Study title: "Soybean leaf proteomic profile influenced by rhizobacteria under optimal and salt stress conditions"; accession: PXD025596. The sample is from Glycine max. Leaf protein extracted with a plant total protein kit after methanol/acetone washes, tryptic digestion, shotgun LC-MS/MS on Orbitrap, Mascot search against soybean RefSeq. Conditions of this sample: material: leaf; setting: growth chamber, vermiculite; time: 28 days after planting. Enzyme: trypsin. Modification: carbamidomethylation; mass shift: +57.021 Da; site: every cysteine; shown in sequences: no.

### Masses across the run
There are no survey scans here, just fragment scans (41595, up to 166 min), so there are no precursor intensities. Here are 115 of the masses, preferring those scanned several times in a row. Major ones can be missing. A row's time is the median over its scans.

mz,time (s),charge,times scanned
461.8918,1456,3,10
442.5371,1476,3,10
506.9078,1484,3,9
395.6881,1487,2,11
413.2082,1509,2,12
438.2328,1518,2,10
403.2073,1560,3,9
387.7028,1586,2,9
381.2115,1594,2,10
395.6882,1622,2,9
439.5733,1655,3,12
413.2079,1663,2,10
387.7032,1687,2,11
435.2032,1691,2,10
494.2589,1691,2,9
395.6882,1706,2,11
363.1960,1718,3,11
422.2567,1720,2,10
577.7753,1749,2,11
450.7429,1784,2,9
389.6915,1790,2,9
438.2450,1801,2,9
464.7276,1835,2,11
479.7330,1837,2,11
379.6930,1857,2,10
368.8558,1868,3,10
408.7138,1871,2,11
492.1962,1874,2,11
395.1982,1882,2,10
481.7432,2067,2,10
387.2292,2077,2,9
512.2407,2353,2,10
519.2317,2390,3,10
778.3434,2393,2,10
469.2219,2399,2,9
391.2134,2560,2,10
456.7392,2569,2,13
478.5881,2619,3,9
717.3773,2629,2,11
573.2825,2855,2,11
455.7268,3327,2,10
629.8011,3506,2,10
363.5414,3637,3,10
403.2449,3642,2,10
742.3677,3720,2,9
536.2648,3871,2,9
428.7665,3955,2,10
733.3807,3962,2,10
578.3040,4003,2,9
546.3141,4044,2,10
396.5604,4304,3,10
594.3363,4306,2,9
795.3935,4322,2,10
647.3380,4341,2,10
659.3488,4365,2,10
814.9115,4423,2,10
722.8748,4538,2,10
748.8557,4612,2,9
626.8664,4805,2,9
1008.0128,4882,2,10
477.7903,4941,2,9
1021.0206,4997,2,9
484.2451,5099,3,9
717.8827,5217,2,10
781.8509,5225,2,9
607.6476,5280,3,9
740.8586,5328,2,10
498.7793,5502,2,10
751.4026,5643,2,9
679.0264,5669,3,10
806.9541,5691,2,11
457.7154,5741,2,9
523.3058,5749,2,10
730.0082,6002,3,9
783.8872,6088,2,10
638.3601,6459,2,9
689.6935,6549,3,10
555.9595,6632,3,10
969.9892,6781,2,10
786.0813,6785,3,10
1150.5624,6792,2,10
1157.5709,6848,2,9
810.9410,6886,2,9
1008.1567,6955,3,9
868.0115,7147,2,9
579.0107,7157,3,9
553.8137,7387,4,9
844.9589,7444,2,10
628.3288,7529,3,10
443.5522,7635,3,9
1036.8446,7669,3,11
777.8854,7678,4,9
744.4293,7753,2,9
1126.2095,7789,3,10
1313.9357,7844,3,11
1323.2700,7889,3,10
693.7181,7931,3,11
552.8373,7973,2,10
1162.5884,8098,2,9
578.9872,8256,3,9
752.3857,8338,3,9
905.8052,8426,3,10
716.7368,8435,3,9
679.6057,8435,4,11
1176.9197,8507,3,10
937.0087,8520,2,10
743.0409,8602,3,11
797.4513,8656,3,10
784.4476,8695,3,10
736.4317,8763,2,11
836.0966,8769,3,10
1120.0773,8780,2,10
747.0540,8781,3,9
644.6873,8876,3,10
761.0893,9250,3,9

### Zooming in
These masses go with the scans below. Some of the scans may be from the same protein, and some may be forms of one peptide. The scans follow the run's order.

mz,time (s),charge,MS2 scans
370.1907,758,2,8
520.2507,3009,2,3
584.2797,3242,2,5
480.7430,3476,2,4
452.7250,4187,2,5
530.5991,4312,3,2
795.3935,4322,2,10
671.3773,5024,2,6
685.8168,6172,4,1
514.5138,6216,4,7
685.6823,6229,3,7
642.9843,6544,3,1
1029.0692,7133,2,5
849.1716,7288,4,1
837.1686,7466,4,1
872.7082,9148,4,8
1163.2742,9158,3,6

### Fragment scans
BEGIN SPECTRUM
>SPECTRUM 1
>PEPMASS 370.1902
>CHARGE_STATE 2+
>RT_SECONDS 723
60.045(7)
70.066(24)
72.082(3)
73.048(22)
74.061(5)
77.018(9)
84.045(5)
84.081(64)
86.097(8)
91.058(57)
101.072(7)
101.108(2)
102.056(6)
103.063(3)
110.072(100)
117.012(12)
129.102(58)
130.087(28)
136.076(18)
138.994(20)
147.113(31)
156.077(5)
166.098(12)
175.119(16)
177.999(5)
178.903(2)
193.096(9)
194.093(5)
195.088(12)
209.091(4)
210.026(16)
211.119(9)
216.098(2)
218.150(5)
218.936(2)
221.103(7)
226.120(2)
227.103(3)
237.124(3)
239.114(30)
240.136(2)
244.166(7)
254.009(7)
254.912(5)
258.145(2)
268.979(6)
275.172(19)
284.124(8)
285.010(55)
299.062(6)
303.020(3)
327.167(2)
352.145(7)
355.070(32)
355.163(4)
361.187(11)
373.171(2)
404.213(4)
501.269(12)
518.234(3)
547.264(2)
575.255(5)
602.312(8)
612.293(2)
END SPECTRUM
Ions assigned:
m/z 147.113: y1
m/z 218.150: y2
m/z 275.172: y3
m/z 404.213: y4
m/z 501.269: y5
m/z 602.312: y6
m/z 239.114: b2
m/z 129.102: y1-H2O
m/z 130.087: y1-NH3
m/z 258.145: y3-NH3
m/z 221.103: b2-H2O
m/z 575.255: b6-H2O
m/z 211.119: a2
m/z 361.187: precursor-H2O 2+
m/z 284.124: internal PEG
m/z 355.163: internal PEGA
m/z 70.066: Imm-P
m/z 74.061: Imm-T
m/z 84.045: Imm-E-H2O
m/z 84.081: Imm-K-NH3
m/z 101.108: Imm-K
m/z 102.056: Imm-E
m/z 110.072: Imm-H
Possible peptides:
#1 HTPEGAK (confident)

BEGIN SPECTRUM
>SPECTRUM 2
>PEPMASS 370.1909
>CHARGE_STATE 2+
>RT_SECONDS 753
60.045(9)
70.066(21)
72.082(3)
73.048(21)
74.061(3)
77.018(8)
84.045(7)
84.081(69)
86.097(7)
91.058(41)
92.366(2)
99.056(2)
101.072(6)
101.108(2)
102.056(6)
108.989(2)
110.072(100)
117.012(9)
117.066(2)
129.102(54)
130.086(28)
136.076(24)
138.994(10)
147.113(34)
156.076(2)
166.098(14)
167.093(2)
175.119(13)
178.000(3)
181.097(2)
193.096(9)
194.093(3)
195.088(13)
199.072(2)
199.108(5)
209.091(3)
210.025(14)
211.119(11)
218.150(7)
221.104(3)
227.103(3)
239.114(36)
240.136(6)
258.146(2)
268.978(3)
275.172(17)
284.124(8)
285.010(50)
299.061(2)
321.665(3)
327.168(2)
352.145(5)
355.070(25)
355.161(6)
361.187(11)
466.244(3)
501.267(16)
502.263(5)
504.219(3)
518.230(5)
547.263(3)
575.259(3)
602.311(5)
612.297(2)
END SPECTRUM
The same precursor as scan 1. Recurring here: scan 1's b2, y1, y2, y3, y5 and y6.
Ions assigned:
m/z 147.113: y1
m/z 218.150: y2
m/z 275.172: y3
m/z 501.267: y5
m/z 602.311: y6
m/z 239.114: b2
m/z 129.102: y1-H2O
m/z 130.086: y1-NH3
m/z 258.146: y3-NH3
m/z 221.104: b2-H2O
m/z 504.219: b5-H2O
m/z 575.259: b6-H2O
m/z 211.119: a2
m/z 361.187: precursor-H2O 2+
m/z 284.124: internal PEG
m/z 355.161: internal PEGA
m/z 70.066: Imm-P
m/z 74.061: Imm-T
m/z 84.045: Imm-E-H2O
m/z 84.081: Imm-K-NH3
m/z 101.108: Imm-K
m/z 102.056: Imm-E
m/z 110.072: Imm-H
Possible peptides:
#1 HTPEGAK (confident)

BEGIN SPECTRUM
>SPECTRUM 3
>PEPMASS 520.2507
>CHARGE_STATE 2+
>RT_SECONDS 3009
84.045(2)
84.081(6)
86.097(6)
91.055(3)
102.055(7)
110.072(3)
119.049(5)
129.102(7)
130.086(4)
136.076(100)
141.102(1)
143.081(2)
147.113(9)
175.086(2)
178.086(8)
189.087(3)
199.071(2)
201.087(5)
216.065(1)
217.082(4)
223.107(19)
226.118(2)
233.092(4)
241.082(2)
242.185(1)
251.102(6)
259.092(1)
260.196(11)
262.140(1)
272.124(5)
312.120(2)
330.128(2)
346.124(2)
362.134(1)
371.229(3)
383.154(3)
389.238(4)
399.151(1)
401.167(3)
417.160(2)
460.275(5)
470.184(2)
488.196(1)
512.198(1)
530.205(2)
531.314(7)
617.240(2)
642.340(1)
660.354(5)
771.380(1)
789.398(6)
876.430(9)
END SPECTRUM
Ions assigned:
m/z 147.113: y1
m/z 260.196: y2
m/z 389.238: y3
m/z 460.275: y4
m/z 531.314: y5
m/z 660.354: y6
m/z 789.398: y7
m/z 876.430: y8
m/z 251.102: b2
m/z 129.102: y1-H2O
m/z 130.086: y1-NH3
m/z 242.185: y2-H2O
m/z 371.229: y3-H2O
m/z 642.340: y6-H2O
m/z 771.380: y7-H2O
m/z 233.092: b2-H2O
m/z 362.134: b3-H2O
m/z 223.107: a2
m/z 143.081: internal AA
m/z 189.087: internal SE-CO
m/z 199.071: internal SE-H2O
m/z 201.087: internal EA
m/z 217.082: internal SE
m/z 241.082: internal EE-H2O
m/z 259.092: internal EE
m/z 272.124: internal EAA
m/z 312.120: internal EEA-H2O
m/z 330.128: internal EEA
m/z 346.124: internal SEE
m/z 401.167: internal EEAA
m/z 417.160: internal SEEA
m/z 84.045: Imm-E-H2O
m/z 84.081: Imm-K-NH3
m/z 86.097: Imm-L/I
m/z 102.055: Imm-E
m/z 136.076: Imm-Y
Possible peptides:
#1 YSEEAAELK (confident)

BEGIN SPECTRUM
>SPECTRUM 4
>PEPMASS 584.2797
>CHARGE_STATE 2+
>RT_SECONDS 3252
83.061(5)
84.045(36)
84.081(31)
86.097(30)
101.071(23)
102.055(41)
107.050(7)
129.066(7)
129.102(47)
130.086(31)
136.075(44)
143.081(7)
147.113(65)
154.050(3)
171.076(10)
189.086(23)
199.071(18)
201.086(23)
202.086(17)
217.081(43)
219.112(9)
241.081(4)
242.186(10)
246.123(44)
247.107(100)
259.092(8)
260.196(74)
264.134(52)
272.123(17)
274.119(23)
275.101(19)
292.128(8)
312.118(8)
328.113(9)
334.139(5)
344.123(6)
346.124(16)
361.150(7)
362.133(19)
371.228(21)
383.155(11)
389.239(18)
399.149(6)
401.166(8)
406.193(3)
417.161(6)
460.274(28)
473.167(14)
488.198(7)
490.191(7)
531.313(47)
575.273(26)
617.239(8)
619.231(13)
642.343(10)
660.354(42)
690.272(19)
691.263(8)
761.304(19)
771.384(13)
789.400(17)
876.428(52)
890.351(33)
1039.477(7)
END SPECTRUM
Against scan 3, this peptide measures about 128.06 Da heavier. The peaks in common include scan 3's y1, y2, y3, y4, y5, y6, y7 and y8.
Ions assigned:
m/z 147.113: y1
m/z 260.196: y2
m/z 389.239: y3
m/z 460.274: y4
m/z 531.313: y5
m/z 660.354: y6
m/z 789.400: y7
m/z 876.428: y8
m/z 292.128: b2
m/z 129.102: y1-H2O
m/z 130.086: y1-NH3
m/z 242.186: y2-H2O
m/z 371.228: y3-H2O
m/z 642.343: y6-H2O
m/z 771.384: y7-H2O
m/z 274.119: b2-H2O
m/z 275.101: b2-NH3
m/z 361.150: b3-H2O
m/z 362.133: b3-NH3
m/z 490.191: b4-H2O
m/z 619.231: b5-H2O
m/z 690.272: b6-H2O
m/z 761.304: b7-H2O
m/z 890.351: b8-H2O
m/z 101.071: a1
m/z 264.134: a2
m/z 575.273: precursor-H2O 2+
m/z 143.081: internal AA
m/z 189.086: internal SE-CO
m/z 199.071: internal SE-H2O
m/z 201.086: internal EA
m/z 217.081: internal SE
m/z 241.081: internal EE-H2O
m/z 259.092: internal EE
m/z 272.123: internal EAA
m/z 328.113: internal SEE-H2O
m/z 346.124: internal SEE
m/z 401.166: internal EEAA
m/z 417.161: internal SEEA
m/z 84.045: Imm-E-H2O
m/z 84.081: Imm-K-NH3
m/z 86.097: Imm-L/I
m/z 102.055: Imm-E
m/z 136.075: Imm-Y
Possible peptides:
#1 QYSEEAAELK (confident)

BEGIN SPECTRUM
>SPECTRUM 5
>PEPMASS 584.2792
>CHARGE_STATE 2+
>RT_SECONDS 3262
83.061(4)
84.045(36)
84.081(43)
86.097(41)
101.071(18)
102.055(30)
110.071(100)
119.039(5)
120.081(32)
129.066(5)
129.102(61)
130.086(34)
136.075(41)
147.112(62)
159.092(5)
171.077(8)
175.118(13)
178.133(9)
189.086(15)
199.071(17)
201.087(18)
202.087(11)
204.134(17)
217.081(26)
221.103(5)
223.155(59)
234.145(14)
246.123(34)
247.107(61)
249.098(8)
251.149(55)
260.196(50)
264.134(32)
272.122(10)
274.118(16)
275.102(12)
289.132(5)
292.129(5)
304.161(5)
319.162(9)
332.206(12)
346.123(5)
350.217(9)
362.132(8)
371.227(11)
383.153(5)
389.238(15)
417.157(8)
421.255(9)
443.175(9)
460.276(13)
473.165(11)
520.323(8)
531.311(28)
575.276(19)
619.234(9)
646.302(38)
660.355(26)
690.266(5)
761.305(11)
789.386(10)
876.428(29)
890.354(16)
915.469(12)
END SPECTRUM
Same precursor as scan 4 and at about the same time. The peaks in common include scan 4's b2, y1, y2, y3, y4, y5, y6 and y8.
Ions assigned:
m/z 147.112: y1
m/z 260.196: y2
m/z 389.238: y3
m/z 460.276: y4
m/z 531.311: y5
m/z 660.355: y6
m/z 876.428: y8
m/z 292.129: b2
m/z 129.102: y1-H2O
m/z 130.086: y1-NH3
m/z 371.227: y3-H2O
m/z 274.118: b2-H2O
m/z 275.102: b2-NH3
m/z 362.132: b3-NH3
m/z 619.234: b5-H2O
m/z 690.266: b6-H2O
m/z 761.305: b7-H2O
m/z 890.354: b8-H2O
m/z 101.071: a1
m/z 264.134: a2
m/z 575.276: precursor-H2O 2+
m/z 272.122: internal EAA
m/z 346.123: internal SEE
m/z 84.045: Imm-E-H2O
m/z 84.081: Imm-K-NH3
m/z 86.097: Imm-L/I
m/z 102.055: Imm-E
m/z 136.075: Imm-Y
Possible peptides:
#1 QYSEEAAELK (confident)
Probably co-isolated: HLVAVPTEDGK [z=2] - y2 204.134, b2 251.149, y3 319.162, b3 350.217, b4 421.255, b5 520.323, y6 646.302

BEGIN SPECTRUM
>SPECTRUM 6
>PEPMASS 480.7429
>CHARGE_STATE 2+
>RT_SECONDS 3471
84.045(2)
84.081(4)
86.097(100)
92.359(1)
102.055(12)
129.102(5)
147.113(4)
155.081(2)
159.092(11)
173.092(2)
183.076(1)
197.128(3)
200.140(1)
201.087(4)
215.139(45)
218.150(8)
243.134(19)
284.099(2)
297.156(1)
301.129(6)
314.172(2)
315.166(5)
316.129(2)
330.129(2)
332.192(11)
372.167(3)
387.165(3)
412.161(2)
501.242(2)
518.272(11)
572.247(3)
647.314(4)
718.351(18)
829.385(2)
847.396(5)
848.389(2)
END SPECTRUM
Ions assigned:
m/z 147.113: y1
m/z 218.150: y2
m/z 332.192: y3
m/z 518.272: y4
m/z 647.314: y5
m/z 718.351: y6
m/z 847.396: y7
m/z 243.134: b2
m/z 314.172: b3
m/z 129.102: y1-H2O
m/z 200.140: y2-H2O
m/z 315.166: y3-NH3
m/z 501.242: y4-NH3
m/z 829.385: y7-H2O
m/z 215.139: a2
m/z 173.092: internal EA-CO
m/z 183.076: internal EA-H2O
m/z 201.087: internal EA
m/z 301.129: internal WN
m/z 316.129: internal EW
m/z 330.129: internal EAE
m/z 372.167: internal WNA
m/z 387.165: internal AEW
m/z 84.045: Imm-E-H2O
m/z 84.081: Imm-K-NH3
m/z 86.097: Imm-L/I
m/z 102.055: Imm-E
m/z 159.092: Imm-W
Possible peptides:
#1 LEAEWNAK (confident)

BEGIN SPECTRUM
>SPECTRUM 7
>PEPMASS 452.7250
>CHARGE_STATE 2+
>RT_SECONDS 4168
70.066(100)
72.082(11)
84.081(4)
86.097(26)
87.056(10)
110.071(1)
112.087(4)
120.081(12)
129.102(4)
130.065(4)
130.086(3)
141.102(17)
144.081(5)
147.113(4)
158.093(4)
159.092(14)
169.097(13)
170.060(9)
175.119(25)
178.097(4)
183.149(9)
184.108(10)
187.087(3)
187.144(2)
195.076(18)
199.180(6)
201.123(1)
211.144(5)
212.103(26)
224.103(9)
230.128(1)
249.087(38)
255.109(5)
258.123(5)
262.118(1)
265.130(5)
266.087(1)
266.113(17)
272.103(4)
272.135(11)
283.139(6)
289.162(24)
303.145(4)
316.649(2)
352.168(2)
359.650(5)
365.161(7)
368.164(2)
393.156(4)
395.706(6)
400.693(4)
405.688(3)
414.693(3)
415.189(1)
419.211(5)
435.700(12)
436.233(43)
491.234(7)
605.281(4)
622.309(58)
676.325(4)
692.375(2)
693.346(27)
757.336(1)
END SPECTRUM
Ions assigned:
m/z 175.119: y1
m/z 289.162: y2
m/z 436.233: y3
m/z 622.309: y4
m/z 693.346: y5
m/z 395.706: y6 2+
m/z 212.103: b2
m/z 283.139: b3
m/z 158.093: y1-NH3
m/z 272.135: y2-NH3
m/z 605.281: y4-NH3
m/z 303.145: y4-NH3 2+
m/z 676.325: y5-NH3
m/z 195.076: b2-NH3
m/z 265.130: b3-H2O
m/z 266.113: b3-NH3
m/z 87.056: a1
m/z 184.108: a2
m/z 141.102: internal PA-CO
m/z 169.097: internal PA
m/z 230.128: internal AW-CO
m/z 258.123: internal AW
m/z 262.118: internal FN
m/z 70.066: Imm-P
m/z 112.087: Imm-R-NH3
m/z 120.081: Imm-F
m/z 159.092: Imm-W
Possible peptides:
#1 NPAWFNR (confident)

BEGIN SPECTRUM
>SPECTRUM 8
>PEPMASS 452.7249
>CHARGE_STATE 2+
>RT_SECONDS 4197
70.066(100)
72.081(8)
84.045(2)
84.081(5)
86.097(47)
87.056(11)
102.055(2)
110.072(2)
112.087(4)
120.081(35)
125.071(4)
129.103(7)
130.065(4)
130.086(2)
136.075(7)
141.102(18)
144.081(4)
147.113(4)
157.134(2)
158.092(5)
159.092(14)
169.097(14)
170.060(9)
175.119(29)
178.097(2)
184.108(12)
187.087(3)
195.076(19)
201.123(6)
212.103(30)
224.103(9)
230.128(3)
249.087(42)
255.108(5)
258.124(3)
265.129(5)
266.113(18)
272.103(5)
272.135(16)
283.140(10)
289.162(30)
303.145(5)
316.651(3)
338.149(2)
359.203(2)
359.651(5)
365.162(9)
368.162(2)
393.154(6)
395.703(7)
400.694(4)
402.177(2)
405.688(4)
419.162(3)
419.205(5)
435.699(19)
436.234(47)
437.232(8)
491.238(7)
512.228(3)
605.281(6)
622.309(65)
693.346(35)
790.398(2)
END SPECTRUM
The same precursor as scan 7 and at about the same time. The peaks in common include scan 7's b2, b3, y1, y2, y3, y4, y5 and y6 2+.
Ions assigned:
m/z 175.119: y1
m/z 289.162: y2
m/z 436.234: y3
m/z 622.309: y4
m/z 693.346: y5
m/z 790.398: y6
m/z 395.703: y6 2+
m/z 212.103: b2
m/z 283.140: b3
m/z 158.092: y1-NH3
m/z 272.135: y2-NH3
m/z 419.205: y3-NH3
m/z 605.281: y4-NH3
m/z 303.145: y4-NH3 2+
m/z 195.076: b2-NH3
m/z 265.129: b3-H2O
m/z 266.113: b3-NH3
m/z 87.056: a1
m/z 184.108: a2
m/z 141.102: internal PA-CO
m/z 169.097: internal PA
m/z 230.128: internal AW-CO
m/z 258.124: internal AW
m/z 70.066: Imm-P
m/z 112.087: Imm-R-NH3
m/z 120.081: Imm-F
m/z 159.092: Imm-W
Possible peptides:
#1 NPAWFNR (confident)

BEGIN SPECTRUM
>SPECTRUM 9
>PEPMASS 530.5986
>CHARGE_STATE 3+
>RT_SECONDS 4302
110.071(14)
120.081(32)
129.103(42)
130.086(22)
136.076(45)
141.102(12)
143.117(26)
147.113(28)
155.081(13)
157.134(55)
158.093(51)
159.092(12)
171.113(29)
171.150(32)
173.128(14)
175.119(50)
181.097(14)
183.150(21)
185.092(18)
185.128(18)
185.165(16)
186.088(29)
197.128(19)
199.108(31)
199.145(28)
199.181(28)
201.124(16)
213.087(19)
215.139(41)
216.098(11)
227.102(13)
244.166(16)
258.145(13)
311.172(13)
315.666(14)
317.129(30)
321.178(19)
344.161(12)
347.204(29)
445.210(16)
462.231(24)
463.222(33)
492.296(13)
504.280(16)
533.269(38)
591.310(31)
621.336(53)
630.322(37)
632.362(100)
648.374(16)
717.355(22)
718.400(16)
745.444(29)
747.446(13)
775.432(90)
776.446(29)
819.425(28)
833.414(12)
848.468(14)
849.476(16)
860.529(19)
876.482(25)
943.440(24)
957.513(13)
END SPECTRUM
Ions assigned:
m/z 175.119: y1
m/z 347.204: y3
m/z 462.231: y4
m/z 533.269: y5
m/z 630.322: y6
m/z 315.666: y6 2+
m/z 717.355: y7
m/z 943.440: y9
m/z 185.128: b2
m/z 158.093: y1-NH3
m/z 445.210: y4-NH3
m/z 463.222: y9-H2O 2+
m/z 157.134: a2
m/z 136.076: Imm-Y
Possible peptides:
#1 ALPTYTPESPADATR (confident)

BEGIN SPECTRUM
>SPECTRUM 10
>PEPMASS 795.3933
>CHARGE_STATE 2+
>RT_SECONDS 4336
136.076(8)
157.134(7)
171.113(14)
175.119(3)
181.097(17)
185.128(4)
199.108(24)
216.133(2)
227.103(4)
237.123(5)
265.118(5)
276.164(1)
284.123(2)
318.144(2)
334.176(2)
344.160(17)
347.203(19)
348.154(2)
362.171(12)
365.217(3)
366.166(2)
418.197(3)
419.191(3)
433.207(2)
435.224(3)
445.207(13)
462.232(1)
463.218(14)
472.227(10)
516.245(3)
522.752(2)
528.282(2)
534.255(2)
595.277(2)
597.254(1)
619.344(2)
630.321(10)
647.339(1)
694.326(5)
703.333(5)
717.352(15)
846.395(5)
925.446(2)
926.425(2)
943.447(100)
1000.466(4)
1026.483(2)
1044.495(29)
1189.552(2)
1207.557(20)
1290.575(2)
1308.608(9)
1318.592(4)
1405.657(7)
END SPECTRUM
Same neutral mass as scan 9, in a different charge state. Recurring here: scan 9's b2, y1, y3, y4, y6, y7 and y9.
Ions assigned:
m/z 175.119: y1
m/z 276.164: y2
m/z 347.203: y3
m/z 462.232: y4
m/z 630.321: y6
m/z 717.352: y7
m/z 846.395: y8
m/z 943.447: y9
m/z 472.227: y9 2+
m/z 1044.495: y10
m/z 522.752: y10 2+
m/z 1207.557: y11
m/z 1308.608: y12
m/z 1405.657: y13
m/z 703.333: y13 2+
m/z 185.128: b2
m/z 647.339: b6
m/z 445.207: y4-NH3
m/z 516.245: y5-NH3
m/z 926.425: y9-NH3
m/z 463.218: y9-H2O 2+
m/z 1026.483: y10-H2O
m/z 1189.552: y11-H2O
m/z 595.277: y11-H2O 2+
m/z 694.326: y13-H2O 2+
m/z 365.217: b4-H2O
m/z 528.282: b5-H2O
m/z 157.134: a2
m/z 619.344: a6
m/z 171.113: internal PT-CO
m/z 181.097: internal PT-H2O
m/z 199.108: internal PT
m/z 227.103: internal PE
m/z 237.123: internal TY-CO
m/z 265.118: internal TY
m/z 284.123: internal PAD
m/z 344.160: internal PTY-H2O
m/z 348.154: internal TYT-H2O
m/z 362.171: internal PTY
m/z 366.166: internal TYT
m/z 597.254: internal PESPAD
m/z 136.076: Imm-Y
Possible peptides:
#1 ALPTYTPESPADATR (confident)

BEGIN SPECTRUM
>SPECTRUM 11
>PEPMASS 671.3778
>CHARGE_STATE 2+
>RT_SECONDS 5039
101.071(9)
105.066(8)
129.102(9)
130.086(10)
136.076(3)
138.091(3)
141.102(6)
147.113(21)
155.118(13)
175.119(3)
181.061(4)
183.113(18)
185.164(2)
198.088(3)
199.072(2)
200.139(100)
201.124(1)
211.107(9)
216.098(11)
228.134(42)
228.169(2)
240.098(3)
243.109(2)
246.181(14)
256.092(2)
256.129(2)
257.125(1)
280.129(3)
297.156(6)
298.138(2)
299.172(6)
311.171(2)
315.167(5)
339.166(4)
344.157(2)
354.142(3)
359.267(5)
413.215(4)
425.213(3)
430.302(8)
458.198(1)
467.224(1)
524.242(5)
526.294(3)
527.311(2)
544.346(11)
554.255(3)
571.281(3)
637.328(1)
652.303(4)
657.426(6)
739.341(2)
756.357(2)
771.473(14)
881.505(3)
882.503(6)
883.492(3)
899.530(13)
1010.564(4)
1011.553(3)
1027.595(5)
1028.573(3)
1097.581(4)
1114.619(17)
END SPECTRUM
Ions assigned:
m/z 147.113: y1
m/z 246.181: y2
m/z 359.267: y3
m/z 430.302: y4
m/z 544.346: y5
m/z 657.426: y6
m/z 771.473: y7
m/z 899.530: y8
m/z 1027.595: y9
m/z 1114.619: y10
m/z 228.134: b2
m/z 315.167: b3
m/z 571.281: b5
m/z 129.102: y1-H2O
m/z 130.086: y1-NH3
m/z 228.169: y2-H2O
m/z 882.503: y8-NH3
m/z 1010.564: y9-NH3
m/z 211.107: b2-NH3
m/z 297.156: b3-H2O
m/z 298.138: b3-NH3
m/z 425.213: b4-H2O
m/z 554.255: b5-NH3
m/z 200.139: a2
m/z 183.113: internal LS-H2O
m/z 198.088: internal SQ-H2O
m/z 201.124: internal LS
m/z 216.098: internal SQ
m/z 243.109: internal QN
m/z 257.125: internal QQ
m/z 299.172: internal LNA
m/z 344.157: internal SQQ
m/z 413.215: internal NLNA
m/z 458.198: internal SQQN
m/z 101.071: Imm-Q
Possible peptides:
#1 NLSQQNLNALVK (confident)

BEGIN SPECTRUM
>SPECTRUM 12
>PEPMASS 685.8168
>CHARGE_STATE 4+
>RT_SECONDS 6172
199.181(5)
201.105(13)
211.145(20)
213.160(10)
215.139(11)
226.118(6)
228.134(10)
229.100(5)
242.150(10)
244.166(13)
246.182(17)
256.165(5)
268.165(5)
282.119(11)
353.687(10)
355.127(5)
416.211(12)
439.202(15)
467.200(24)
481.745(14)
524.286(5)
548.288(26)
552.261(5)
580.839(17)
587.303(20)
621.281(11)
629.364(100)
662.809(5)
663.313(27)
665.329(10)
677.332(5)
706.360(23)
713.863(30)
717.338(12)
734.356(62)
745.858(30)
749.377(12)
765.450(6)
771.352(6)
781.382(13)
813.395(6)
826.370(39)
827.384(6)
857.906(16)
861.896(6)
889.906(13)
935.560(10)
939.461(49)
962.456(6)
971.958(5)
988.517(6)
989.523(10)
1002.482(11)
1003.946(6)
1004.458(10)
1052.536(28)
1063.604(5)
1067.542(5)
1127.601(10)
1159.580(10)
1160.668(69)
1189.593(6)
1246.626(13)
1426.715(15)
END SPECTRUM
Ions assigned:
m/z 548.288: y4
m/z 663.313: y5
m/z 826.370: y6
m/z 939.461: y7
m/z 1052.536: y8
m/z 1189.593: y9
m/z 1246.626: y10
m/z 745.858: y12 2+
m/z 781.382: y13 2+
m/z 889.906: y15 2+
m/z 1003.946: y17 2+
m/z 467.200: b5
m/z 621.281: b7
m/z 734.356: b8
m/z 416.211: b9 2+
m/z 962.456: b10
m/z 1426.715: y12-CH4SO
m/z 713.863: y12-CH4SO 2+
m/z 749.377: y13-CH4SO 2+
m/z 857.906: y15-CH4SO 2+
m/z 971.958: y17-CH4SO 2+
m/z 717.338: b8-NH3
m/z 813.395: b9-H2O
m/z 439.202: a5
m/z 706.360: a8
m/z 268.165: internal PGL
m/z 282.119: internal SGH
m/z 552.261: internal PM(ox)GHI
Possible peptides:
#1 ANSGHPGLPMGCAPM(ox)GHILYDEIMR (confident)

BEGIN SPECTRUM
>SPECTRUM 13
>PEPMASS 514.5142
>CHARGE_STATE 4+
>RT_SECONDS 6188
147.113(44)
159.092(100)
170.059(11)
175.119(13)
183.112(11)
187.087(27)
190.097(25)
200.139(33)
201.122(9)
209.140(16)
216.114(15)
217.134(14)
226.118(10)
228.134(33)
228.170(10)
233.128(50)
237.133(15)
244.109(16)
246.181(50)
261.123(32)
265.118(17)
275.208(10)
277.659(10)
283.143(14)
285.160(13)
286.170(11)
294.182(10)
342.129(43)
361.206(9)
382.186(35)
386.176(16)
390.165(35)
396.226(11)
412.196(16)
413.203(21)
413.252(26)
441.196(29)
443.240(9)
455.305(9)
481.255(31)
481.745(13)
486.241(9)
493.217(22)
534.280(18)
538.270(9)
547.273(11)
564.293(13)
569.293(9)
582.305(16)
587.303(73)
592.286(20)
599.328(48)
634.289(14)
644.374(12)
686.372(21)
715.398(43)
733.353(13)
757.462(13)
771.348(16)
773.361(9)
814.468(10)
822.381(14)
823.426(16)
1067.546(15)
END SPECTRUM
Ions assigned:
m/z 147.113: y1
m/z 246.181: y2
m/z 361.206: y3
m/z 587.303: y5
m/z 686.372: y6
m/z 823.426: y7
m/z 1067.546: y9
m/z 534.280: y9 2+
m/z 486.241: y12 3+
m/z 413.252: b4
m/z 599.328: b5
m/z 228.170: y2-H2O
m/z 569.293: y5-H2O
m/z 226.118: b2-NH3
m/z 396.226: b4-NH3
m/z 582.305: b5-NH3
m/z 342.129: internal PED
m/z 382.186: internal PFH
m/z 390.165: internal PYE
m/z 441.196: internal VPED
m/z 481.255: internal PFHV
m/z 634.289: internal PYEPF
m/z 771.348: internal PYEPFH
m/z 159.092: Imm-W
Possible peptides:
#1 KNLGWPYEPFHVPEDVK (confident)

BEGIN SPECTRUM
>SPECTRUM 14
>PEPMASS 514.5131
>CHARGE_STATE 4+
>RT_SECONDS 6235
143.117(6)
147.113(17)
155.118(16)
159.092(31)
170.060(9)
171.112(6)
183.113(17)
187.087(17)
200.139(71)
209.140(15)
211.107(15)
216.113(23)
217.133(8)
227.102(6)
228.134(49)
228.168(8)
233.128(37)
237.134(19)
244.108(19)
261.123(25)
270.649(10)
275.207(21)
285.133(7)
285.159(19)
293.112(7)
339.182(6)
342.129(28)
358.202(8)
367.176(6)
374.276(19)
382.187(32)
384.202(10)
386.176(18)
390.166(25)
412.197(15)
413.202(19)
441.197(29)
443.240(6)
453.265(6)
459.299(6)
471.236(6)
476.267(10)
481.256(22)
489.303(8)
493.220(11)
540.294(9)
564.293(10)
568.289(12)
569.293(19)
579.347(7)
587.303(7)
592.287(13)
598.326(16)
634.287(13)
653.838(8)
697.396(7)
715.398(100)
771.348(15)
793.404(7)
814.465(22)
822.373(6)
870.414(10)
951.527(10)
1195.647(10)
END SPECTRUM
Ions assigned:
m/z 147.113: y1
m/z 275.207: y2
m/z 374.276: y3
m/z 489.303: y4
m/z 715.398: y6
m/z 358.202: y6 2+
m/z 814.465: y7
m/z 951.527: y8
m/z 476.267: y8 2+
m/z 1195.647: y10
m/z 598.326: y10 2+
m/z 228.134: b2
m/z 285.159: b3
m/z 471.236: b4
m/z 568.289: b5
m/z 653.838: y11-H2O 2+
m/z 211.107: b2-NH3
m/z 200.139: a2
m/z 443.240: a4
m/z 540.294: a5
m/z 143.117: internal LG-CO
m/z 171.112: internal LG
m/z 209.140: internal HV-CO
m/z 216.113: internal GW-CO
m/z 227.102: internal EP
m/z 233.128: internal PY-CO
m/z 237.134: internal HV
m/z 244.108: internal GW
m/z 261.123: internal PY
m/z 285.133: internal FH
m/z 293.112: internal YE
m/z 342.129: internal PED
m/z 382.187: internal PFH
m/z 384.202: internal FHV
m/z 390.166: internal PYE
m/z 441.197: internal VPED
m/z 481.256: internal PFHV
m/z 569.293: internal PEDVK
m/z 634.287: internal PYEPF
m/z 771.348: internal PYEPFH
m/z 159.092: Imm-W
Possible peptides:
#1 NLGWPYEPFHVPEDVKK (confident)

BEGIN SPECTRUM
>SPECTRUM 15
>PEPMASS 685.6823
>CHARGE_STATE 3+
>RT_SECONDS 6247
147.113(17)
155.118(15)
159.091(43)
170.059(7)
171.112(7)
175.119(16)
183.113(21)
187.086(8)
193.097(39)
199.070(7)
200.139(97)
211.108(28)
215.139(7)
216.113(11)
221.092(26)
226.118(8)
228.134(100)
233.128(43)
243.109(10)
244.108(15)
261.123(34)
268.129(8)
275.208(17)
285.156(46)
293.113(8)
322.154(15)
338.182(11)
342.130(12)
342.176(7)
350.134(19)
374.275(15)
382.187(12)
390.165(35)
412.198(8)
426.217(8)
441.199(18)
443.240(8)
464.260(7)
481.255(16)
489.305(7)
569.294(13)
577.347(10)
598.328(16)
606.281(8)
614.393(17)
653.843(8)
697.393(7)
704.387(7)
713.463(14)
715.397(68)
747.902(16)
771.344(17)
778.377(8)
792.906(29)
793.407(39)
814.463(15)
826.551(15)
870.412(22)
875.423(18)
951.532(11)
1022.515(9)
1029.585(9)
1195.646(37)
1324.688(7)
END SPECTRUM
The same neutral mass as scan 14, in a different charge state and at about the same time. Shared peaks include that scan's y2, y3, y4, y6, y7, y8, y10 and y10 2+.
Ions assigned:
m/z 147.113: y1
m/z 275.208: y2
m/z 374.275: y3
m/z 489.305: y4
m/z 715.397: y6
m/z 814.463: y7
m/z 951.532: y8
m/z 1195.646: y10
m/z 598.328: y10 2+
m/z 1324.688: y11
m/z 792.906: y13 2+
m/z 228.134: b2
m/z 285.156: b3
m/z 697.393: y6-H2O
m/z 653.843: y11-H2O 2+
m/z 211.108: b2-NH3
m/z 268.129: b3-NH3
m/z 200.139: a2
m/z 171.112: internal LG
m/z 216.113: internal GW-CO
m/z 233.128: internal PY-CO
m/z 244.108: internal GW
m/z 261.123: internal PY
m/z 293.113: internal YE
m/z 342.130: internal PED
m/z 382.187: internal PFH
m/z 390.165: internal PYE
m/z 441.199: internal VPED
m/z 481.255: internal PFHV
m/z 569.294: internal PEDVK
m/z 771.344: internal PYEPFH
m/z 159.091: Imm-W
m/z 793.407: y13 2+ M+1
Possible peptides:
#1 NLGWPYEPFHVPEDVKK (confident)

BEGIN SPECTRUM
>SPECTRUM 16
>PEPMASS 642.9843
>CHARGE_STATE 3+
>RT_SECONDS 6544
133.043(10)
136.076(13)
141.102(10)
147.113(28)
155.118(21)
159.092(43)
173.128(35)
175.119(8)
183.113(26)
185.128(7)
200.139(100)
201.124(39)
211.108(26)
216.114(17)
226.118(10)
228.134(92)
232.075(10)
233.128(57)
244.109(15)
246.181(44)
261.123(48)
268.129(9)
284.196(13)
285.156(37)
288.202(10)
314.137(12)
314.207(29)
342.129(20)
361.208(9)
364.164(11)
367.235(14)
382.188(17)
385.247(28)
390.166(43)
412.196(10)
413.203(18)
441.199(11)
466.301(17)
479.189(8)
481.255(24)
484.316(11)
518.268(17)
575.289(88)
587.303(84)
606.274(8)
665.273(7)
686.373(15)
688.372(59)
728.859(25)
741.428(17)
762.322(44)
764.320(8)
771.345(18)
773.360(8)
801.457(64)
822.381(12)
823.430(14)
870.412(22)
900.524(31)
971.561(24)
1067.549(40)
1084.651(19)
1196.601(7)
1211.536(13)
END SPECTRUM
Compared with scan 14, this peptide measures about 128.09 Da lighter. Shared peaks include scan 14's b2, b3 and y1. Moved by the same mass: scan 14's y3 to 246.181 (y2 here), y4 to 361.208 (y3 here), y6 to 587.303 (y5 here), y7 to 686.373 (y6 here), y8 to 823.430 (y7 here).
Ions assigned:
m/z 147.113: y1
m/z 246.181: y2
m/z 361.208: y3
m/z 587.303: y5
m/z 686.373: y6
m/z 823.430: y7
m/z 1067.549: y9
m/z 1196.601: y10
m/z 728.859: y12 2+
m/z 228.134: b2
m/z 285.156: b3
m/z 211.108: b2-NH3
m/z 268.129: b3-NH3
m/z 200.139: a2
m/z 342.129: internal PED
m/z 382.188: internal PFH
m/z 390.166: internal PYE
m/z 441.199: internal VPED
m/z 481.255: internal PFHV
m/z 771.345: internal PYEPFH
m/z 136.076: Imm-Y
m/z 159.092: Imm-W
Possible peptides:
#1 NLGWPYEPFHVPEDVK (confident)

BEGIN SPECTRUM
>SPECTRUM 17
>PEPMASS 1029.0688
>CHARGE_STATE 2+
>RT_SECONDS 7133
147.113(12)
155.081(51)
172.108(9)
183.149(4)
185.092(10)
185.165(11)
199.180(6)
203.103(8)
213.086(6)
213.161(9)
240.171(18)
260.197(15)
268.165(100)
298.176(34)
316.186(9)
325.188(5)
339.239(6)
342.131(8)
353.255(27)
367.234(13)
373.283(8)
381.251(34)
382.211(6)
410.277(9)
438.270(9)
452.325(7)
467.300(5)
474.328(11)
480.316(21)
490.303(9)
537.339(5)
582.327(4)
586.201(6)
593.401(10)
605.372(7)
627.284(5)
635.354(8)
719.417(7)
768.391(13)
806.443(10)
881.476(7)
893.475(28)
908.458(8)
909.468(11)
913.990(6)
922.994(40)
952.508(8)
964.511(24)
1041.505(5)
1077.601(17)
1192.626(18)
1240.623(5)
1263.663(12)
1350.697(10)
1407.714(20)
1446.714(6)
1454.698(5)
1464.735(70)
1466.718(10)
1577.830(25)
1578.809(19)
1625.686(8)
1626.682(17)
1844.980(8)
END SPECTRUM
Ions assigned:
m/z 147.113: y1
m/z 260.197: y2
m/z 373.283: y3
m/z 474.328: y4
m/z 605.372: y5
m/z 719.417: y6
m/z 806.443: y7
m/z 893.475: y8
m/z 964.511: y9
m/z 1077.601: y10
m/z 1192.626: y11
m/z 1263.663: y12
m/z 1350.697: y13
m/z 1407.714: y14
m/z 1464.735: y15
m/z 1577.830: y16
m/z 1844.980: y19
m/z 922.994: y19 2+
m/z 213.161: b2
m/z 367.234: b4
m/z 480.316: b5
m/z 593.401: b6
m/z 1446.714: y15-H2O
m/z 913.990: y19-H2O 2+
m/z 185.165: a2
m/z 339.239: a4
m/z 452.325: a5
m/z 155.081: internal PG
m/z 268.165: internal LPG
m/z 381.251: internal LPGL
m/z 438.270: internal PGLLG
Possible peptides:
#1 VLPGLLGGSADLASSNMTLLK (confident)

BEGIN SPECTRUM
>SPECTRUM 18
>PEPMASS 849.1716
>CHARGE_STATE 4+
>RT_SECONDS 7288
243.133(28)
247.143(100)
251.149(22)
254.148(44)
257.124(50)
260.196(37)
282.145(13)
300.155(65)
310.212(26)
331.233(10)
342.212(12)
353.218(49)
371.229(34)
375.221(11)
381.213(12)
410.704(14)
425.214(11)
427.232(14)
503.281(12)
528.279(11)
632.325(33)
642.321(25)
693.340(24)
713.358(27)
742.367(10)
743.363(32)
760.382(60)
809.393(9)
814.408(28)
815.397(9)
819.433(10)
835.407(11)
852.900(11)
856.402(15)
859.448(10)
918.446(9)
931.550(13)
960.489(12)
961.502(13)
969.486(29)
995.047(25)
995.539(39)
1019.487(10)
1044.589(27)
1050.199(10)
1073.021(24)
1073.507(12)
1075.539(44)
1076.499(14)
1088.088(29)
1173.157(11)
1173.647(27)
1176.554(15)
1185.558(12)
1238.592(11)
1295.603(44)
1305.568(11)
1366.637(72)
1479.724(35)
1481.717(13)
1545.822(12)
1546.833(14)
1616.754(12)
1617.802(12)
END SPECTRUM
Ions assigned:
m/z 260.196: y2
m/z 375.221: y3
m/z 503.281: y4
m/z 632.325: y5
m/z 760.382: y6
m/z 859.448: y7
m/z 960.489: y8
m/z 1075.539: y9
m/z 1238.592: y10
m/z 1295.603: y11
m/z 1366.637: y12
m/z 1479.724: y13
m/z 247.143: b2
m/z 742.367: y6-H2O
m/z 743.363: y6-NH3
m/z 342.212: b3-H2O
m/z 371.229: internal VLSA
Possible peptides:
#1 FVLSAGHGCM(ox)LQYALLHLAGYDTVQEQDLK (fairly confident)

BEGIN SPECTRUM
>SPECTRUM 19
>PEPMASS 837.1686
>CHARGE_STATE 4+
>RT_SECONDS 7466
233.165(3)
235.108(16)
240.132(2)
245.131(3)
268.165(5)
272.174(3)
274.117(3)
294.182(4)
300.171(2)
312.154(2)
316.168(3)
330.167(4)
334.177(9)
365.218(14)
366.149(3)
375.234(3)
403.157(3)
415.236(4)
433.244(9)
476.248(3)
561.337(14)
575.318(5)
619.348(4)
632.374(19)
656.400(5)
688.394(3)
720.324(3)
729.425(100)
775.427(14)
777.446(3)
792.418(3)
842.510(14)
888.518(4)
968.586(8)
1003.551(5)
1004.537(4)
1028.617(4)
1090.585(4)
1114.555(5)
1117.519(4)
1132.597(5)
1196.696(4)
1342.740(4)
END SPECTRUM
Ions assigned:
m/z 375.234: y3
m/z 561.337: y5
m/z 632.374: y6
m/z 729.425: y7
m/z 365.218: y7 2+
m/z 842.510: y8
m/z 1028.617: y10
m/z 433.244: b4
m/z 619.348: b6
m/z 268.165: b3-H2O
m/z 415.236: b4-H2O
m/z 235.108: internal SF
m/z 274.117: internal SW
m/z 316.168: internal VSF-H2O
m/z 334.177: internal VSF
Possible peptides:
#1 VVSFVSWELFDEQSDEYKESVLPASVTVR (fairly confident)

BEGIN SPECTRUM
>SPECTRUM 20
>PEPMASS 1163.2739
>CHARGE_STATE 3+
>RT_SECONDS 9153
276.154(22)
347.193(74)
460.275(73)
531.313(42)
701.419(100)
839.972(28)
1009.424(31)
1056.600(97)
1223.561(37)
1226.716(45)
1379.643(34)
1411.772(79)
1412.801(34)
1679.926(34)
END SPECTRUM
Ions assigned:
m/z 276.154: y2
m/z 347.193: y3
m/z 460.275: y4
m/z 531.313: y5
m/z 701.419: y7
m/z 1056.600: y11
m/z 1226.716: y13
m/z 1411.772: y15
m/z 839.972: y18 2+
m/z 1009.424: b9
m/z 1223.561: b11
m/z 1379.643: b13
Possible peptides:
#1 TPGHPENFETLGVEVTTGPLGQGIANAVGLALAEK (fairly confident)
#2 TPGHPENFETVGIEVTTGPLGQGIANAVGLALAEK (doubtful)

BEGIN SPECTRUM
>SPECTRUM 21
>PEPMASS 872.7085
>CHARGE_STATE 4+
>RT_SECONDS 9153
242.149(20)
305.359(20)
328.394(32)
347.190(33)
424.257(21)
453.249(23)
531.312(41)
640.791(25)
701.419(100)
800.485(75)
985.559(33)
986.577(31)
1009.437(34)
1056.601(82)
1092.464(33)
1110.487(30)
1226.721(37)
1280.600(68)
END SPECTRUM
Same neutral mass as scan 20, at another charge and at about the same time. The peaks in common include scan 20's b9, y3, y5, y7, y11 and y13.
Ions assigned:
m/z 347.190: y3
m/z 531.312: y5
m/z 701.419: y7
m/z 800.485: y8
m/z 985.559: y10
m/z 1056.601: y11
m/z 1226.721: y13
m/z 1009.437: b9
m/z 1110.487: b10
m/z 1280.600: b12
m/z 640.791: b12 2+
m/z 1092.464: b10-H2O
m/z 242.149: internal GIA
Possible peptides:
#1 TPGHPENFETLGVEVTTGPLGQGIANAVGLALAEK (leaning)
#2 TPGHPENFETVGIEVTTGPLGQGIANAVGLALAEK (doubtful)

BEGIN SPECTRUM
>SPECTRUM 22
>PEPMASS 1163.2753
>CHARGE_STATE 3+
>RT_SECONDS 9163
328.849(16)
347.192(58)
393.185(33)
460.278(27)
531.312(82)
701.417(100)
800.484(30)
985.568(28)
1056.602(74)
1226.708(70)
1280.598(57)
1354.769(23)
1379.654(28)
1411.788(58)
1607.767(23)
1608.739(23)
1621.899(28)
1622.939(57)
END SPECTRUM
Same precursor as scan 20 and at about the same time. Recurring here: scan 20's b13, y3, y4, y5, y7, y11, y13 and y15.
Ions assigned:
m/z 347.192: y3
m/z 460.278: y4
m/z 531.312: y5
m/z 701.417: y7
m/z 800.484: y8
m/z 985.568: y10
m/z 1056.602: y11
m/z 1226.708: y13
m/z 1354.769: y14
m/z 1411.788: y15
m/z 393.185: b4
m/z 1280.598: b12
m/z 1379.654: b13
m/z 1607.767: b15
Possible peptides:
#1 TPGHPENFETLGVEVTTGPLGQGIANAVGLALAEK (leaning)
#2 TPGHPENFETVGIEVTTGPLGQGIANAVGLALAEK (doubtful)

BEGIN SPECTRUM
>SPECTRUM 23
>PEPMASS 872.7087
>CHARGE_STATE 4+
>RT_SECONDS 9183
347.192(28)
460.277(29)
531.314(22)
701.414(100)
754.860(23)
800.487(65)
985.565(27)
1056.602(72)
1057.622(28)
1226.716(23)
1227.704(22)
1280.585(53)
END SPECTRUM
The same neutral mass as scan 20, in a different charge state. Shared peaks include scan 20's y3, y4, y5, y7, y11 and y13.
Ions assigned:
m/z 347.192: y3
m/z 460.277: y4
m/z 531.314: y5
m/z 701.414: y7
m/z 800.487: y8
m/z 985.565: y10
m/z 1056.602: y11
m/z 1226.716: y13
m/z 1280.585: b12
m/z 754.860: b14 2+
Possible peptides:
#1 TPGHPENFETLGVEVTTGPLGQGIANAVGLALAEK (leaning)
#2 TPGHPENFETVGIEVTTGPLGQGIANAVGLALAEK (doubtful)

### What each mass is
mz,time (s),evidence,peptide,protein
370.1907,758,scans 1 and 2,HTPEGAK,transketolase (I1LFG4)
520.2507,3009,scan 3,YSEEAAELK,transketolase (I1LFG4)
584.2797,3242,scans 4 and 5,QYSEEAAELK,transketolase (I1LFG4)
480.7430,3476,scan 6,LEAEWNAK,transketolase (I1LFG4)
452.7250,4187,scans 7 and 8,NPAWFNR,transketolase (I1LFG4)
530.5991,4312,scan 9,ALPTYTPESPADATR,transketolase (I1LFG4)
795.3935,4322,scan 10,ALPTYTPESPADATR,transketolase (I1LFG4)
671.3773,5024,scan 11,NLSQQNLNALVK,transketolase (I1LFG4)
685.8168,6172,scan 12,ANSGHPGLPMGCAPM(ox)GHILYDEIMR,transketolase (I1LFG4)
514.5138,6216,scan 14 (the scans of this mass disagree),NLGWPYEPFHVPEDVKK,transketolase (I1LFG4)
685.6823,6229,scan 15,NLGWPYEPFHVPEDVKK,transketolase (I1LFG4)
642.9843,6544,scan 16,NLGWPYEPFHVPEDVK,transketolase (I1LFG4)
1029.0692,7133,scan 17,VLPGLLGGSADLASSNMTLLK,transketolase (I1LFG4)
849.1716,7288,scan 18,FVLSAGHGCM(ox)LQYALLHLAGYDTVQEQDLK,transketolase (I1LFG4)
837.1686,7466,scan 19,VVSFVSWELFDEQSDEYKESVLPASVTVR,a variant or close relative of transketolase (I1LFG4)
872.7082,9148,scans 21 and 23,TPGHPENFETLGVEVTTGPLGQGIANAVGLALAEK (uncertain),"transketolase (I1LFG4), if the peptide is right"
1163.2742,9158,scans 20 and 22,TPGHPENFETLGVEVTTGPLGQGIANAVGLALAEK,transketolase (I1LFG4)

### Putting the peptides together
- Scans 1, 2, 3, 4, 5, 6, 7, 8, 9, 10, 11, 12, 13, 14, 15, 16, 17, 18, 19 and 20: 15 peptides of transketolase (LOC100781676, I1LFG4) or of its close relatives. Scans 21, 22 and 23 may belong here too.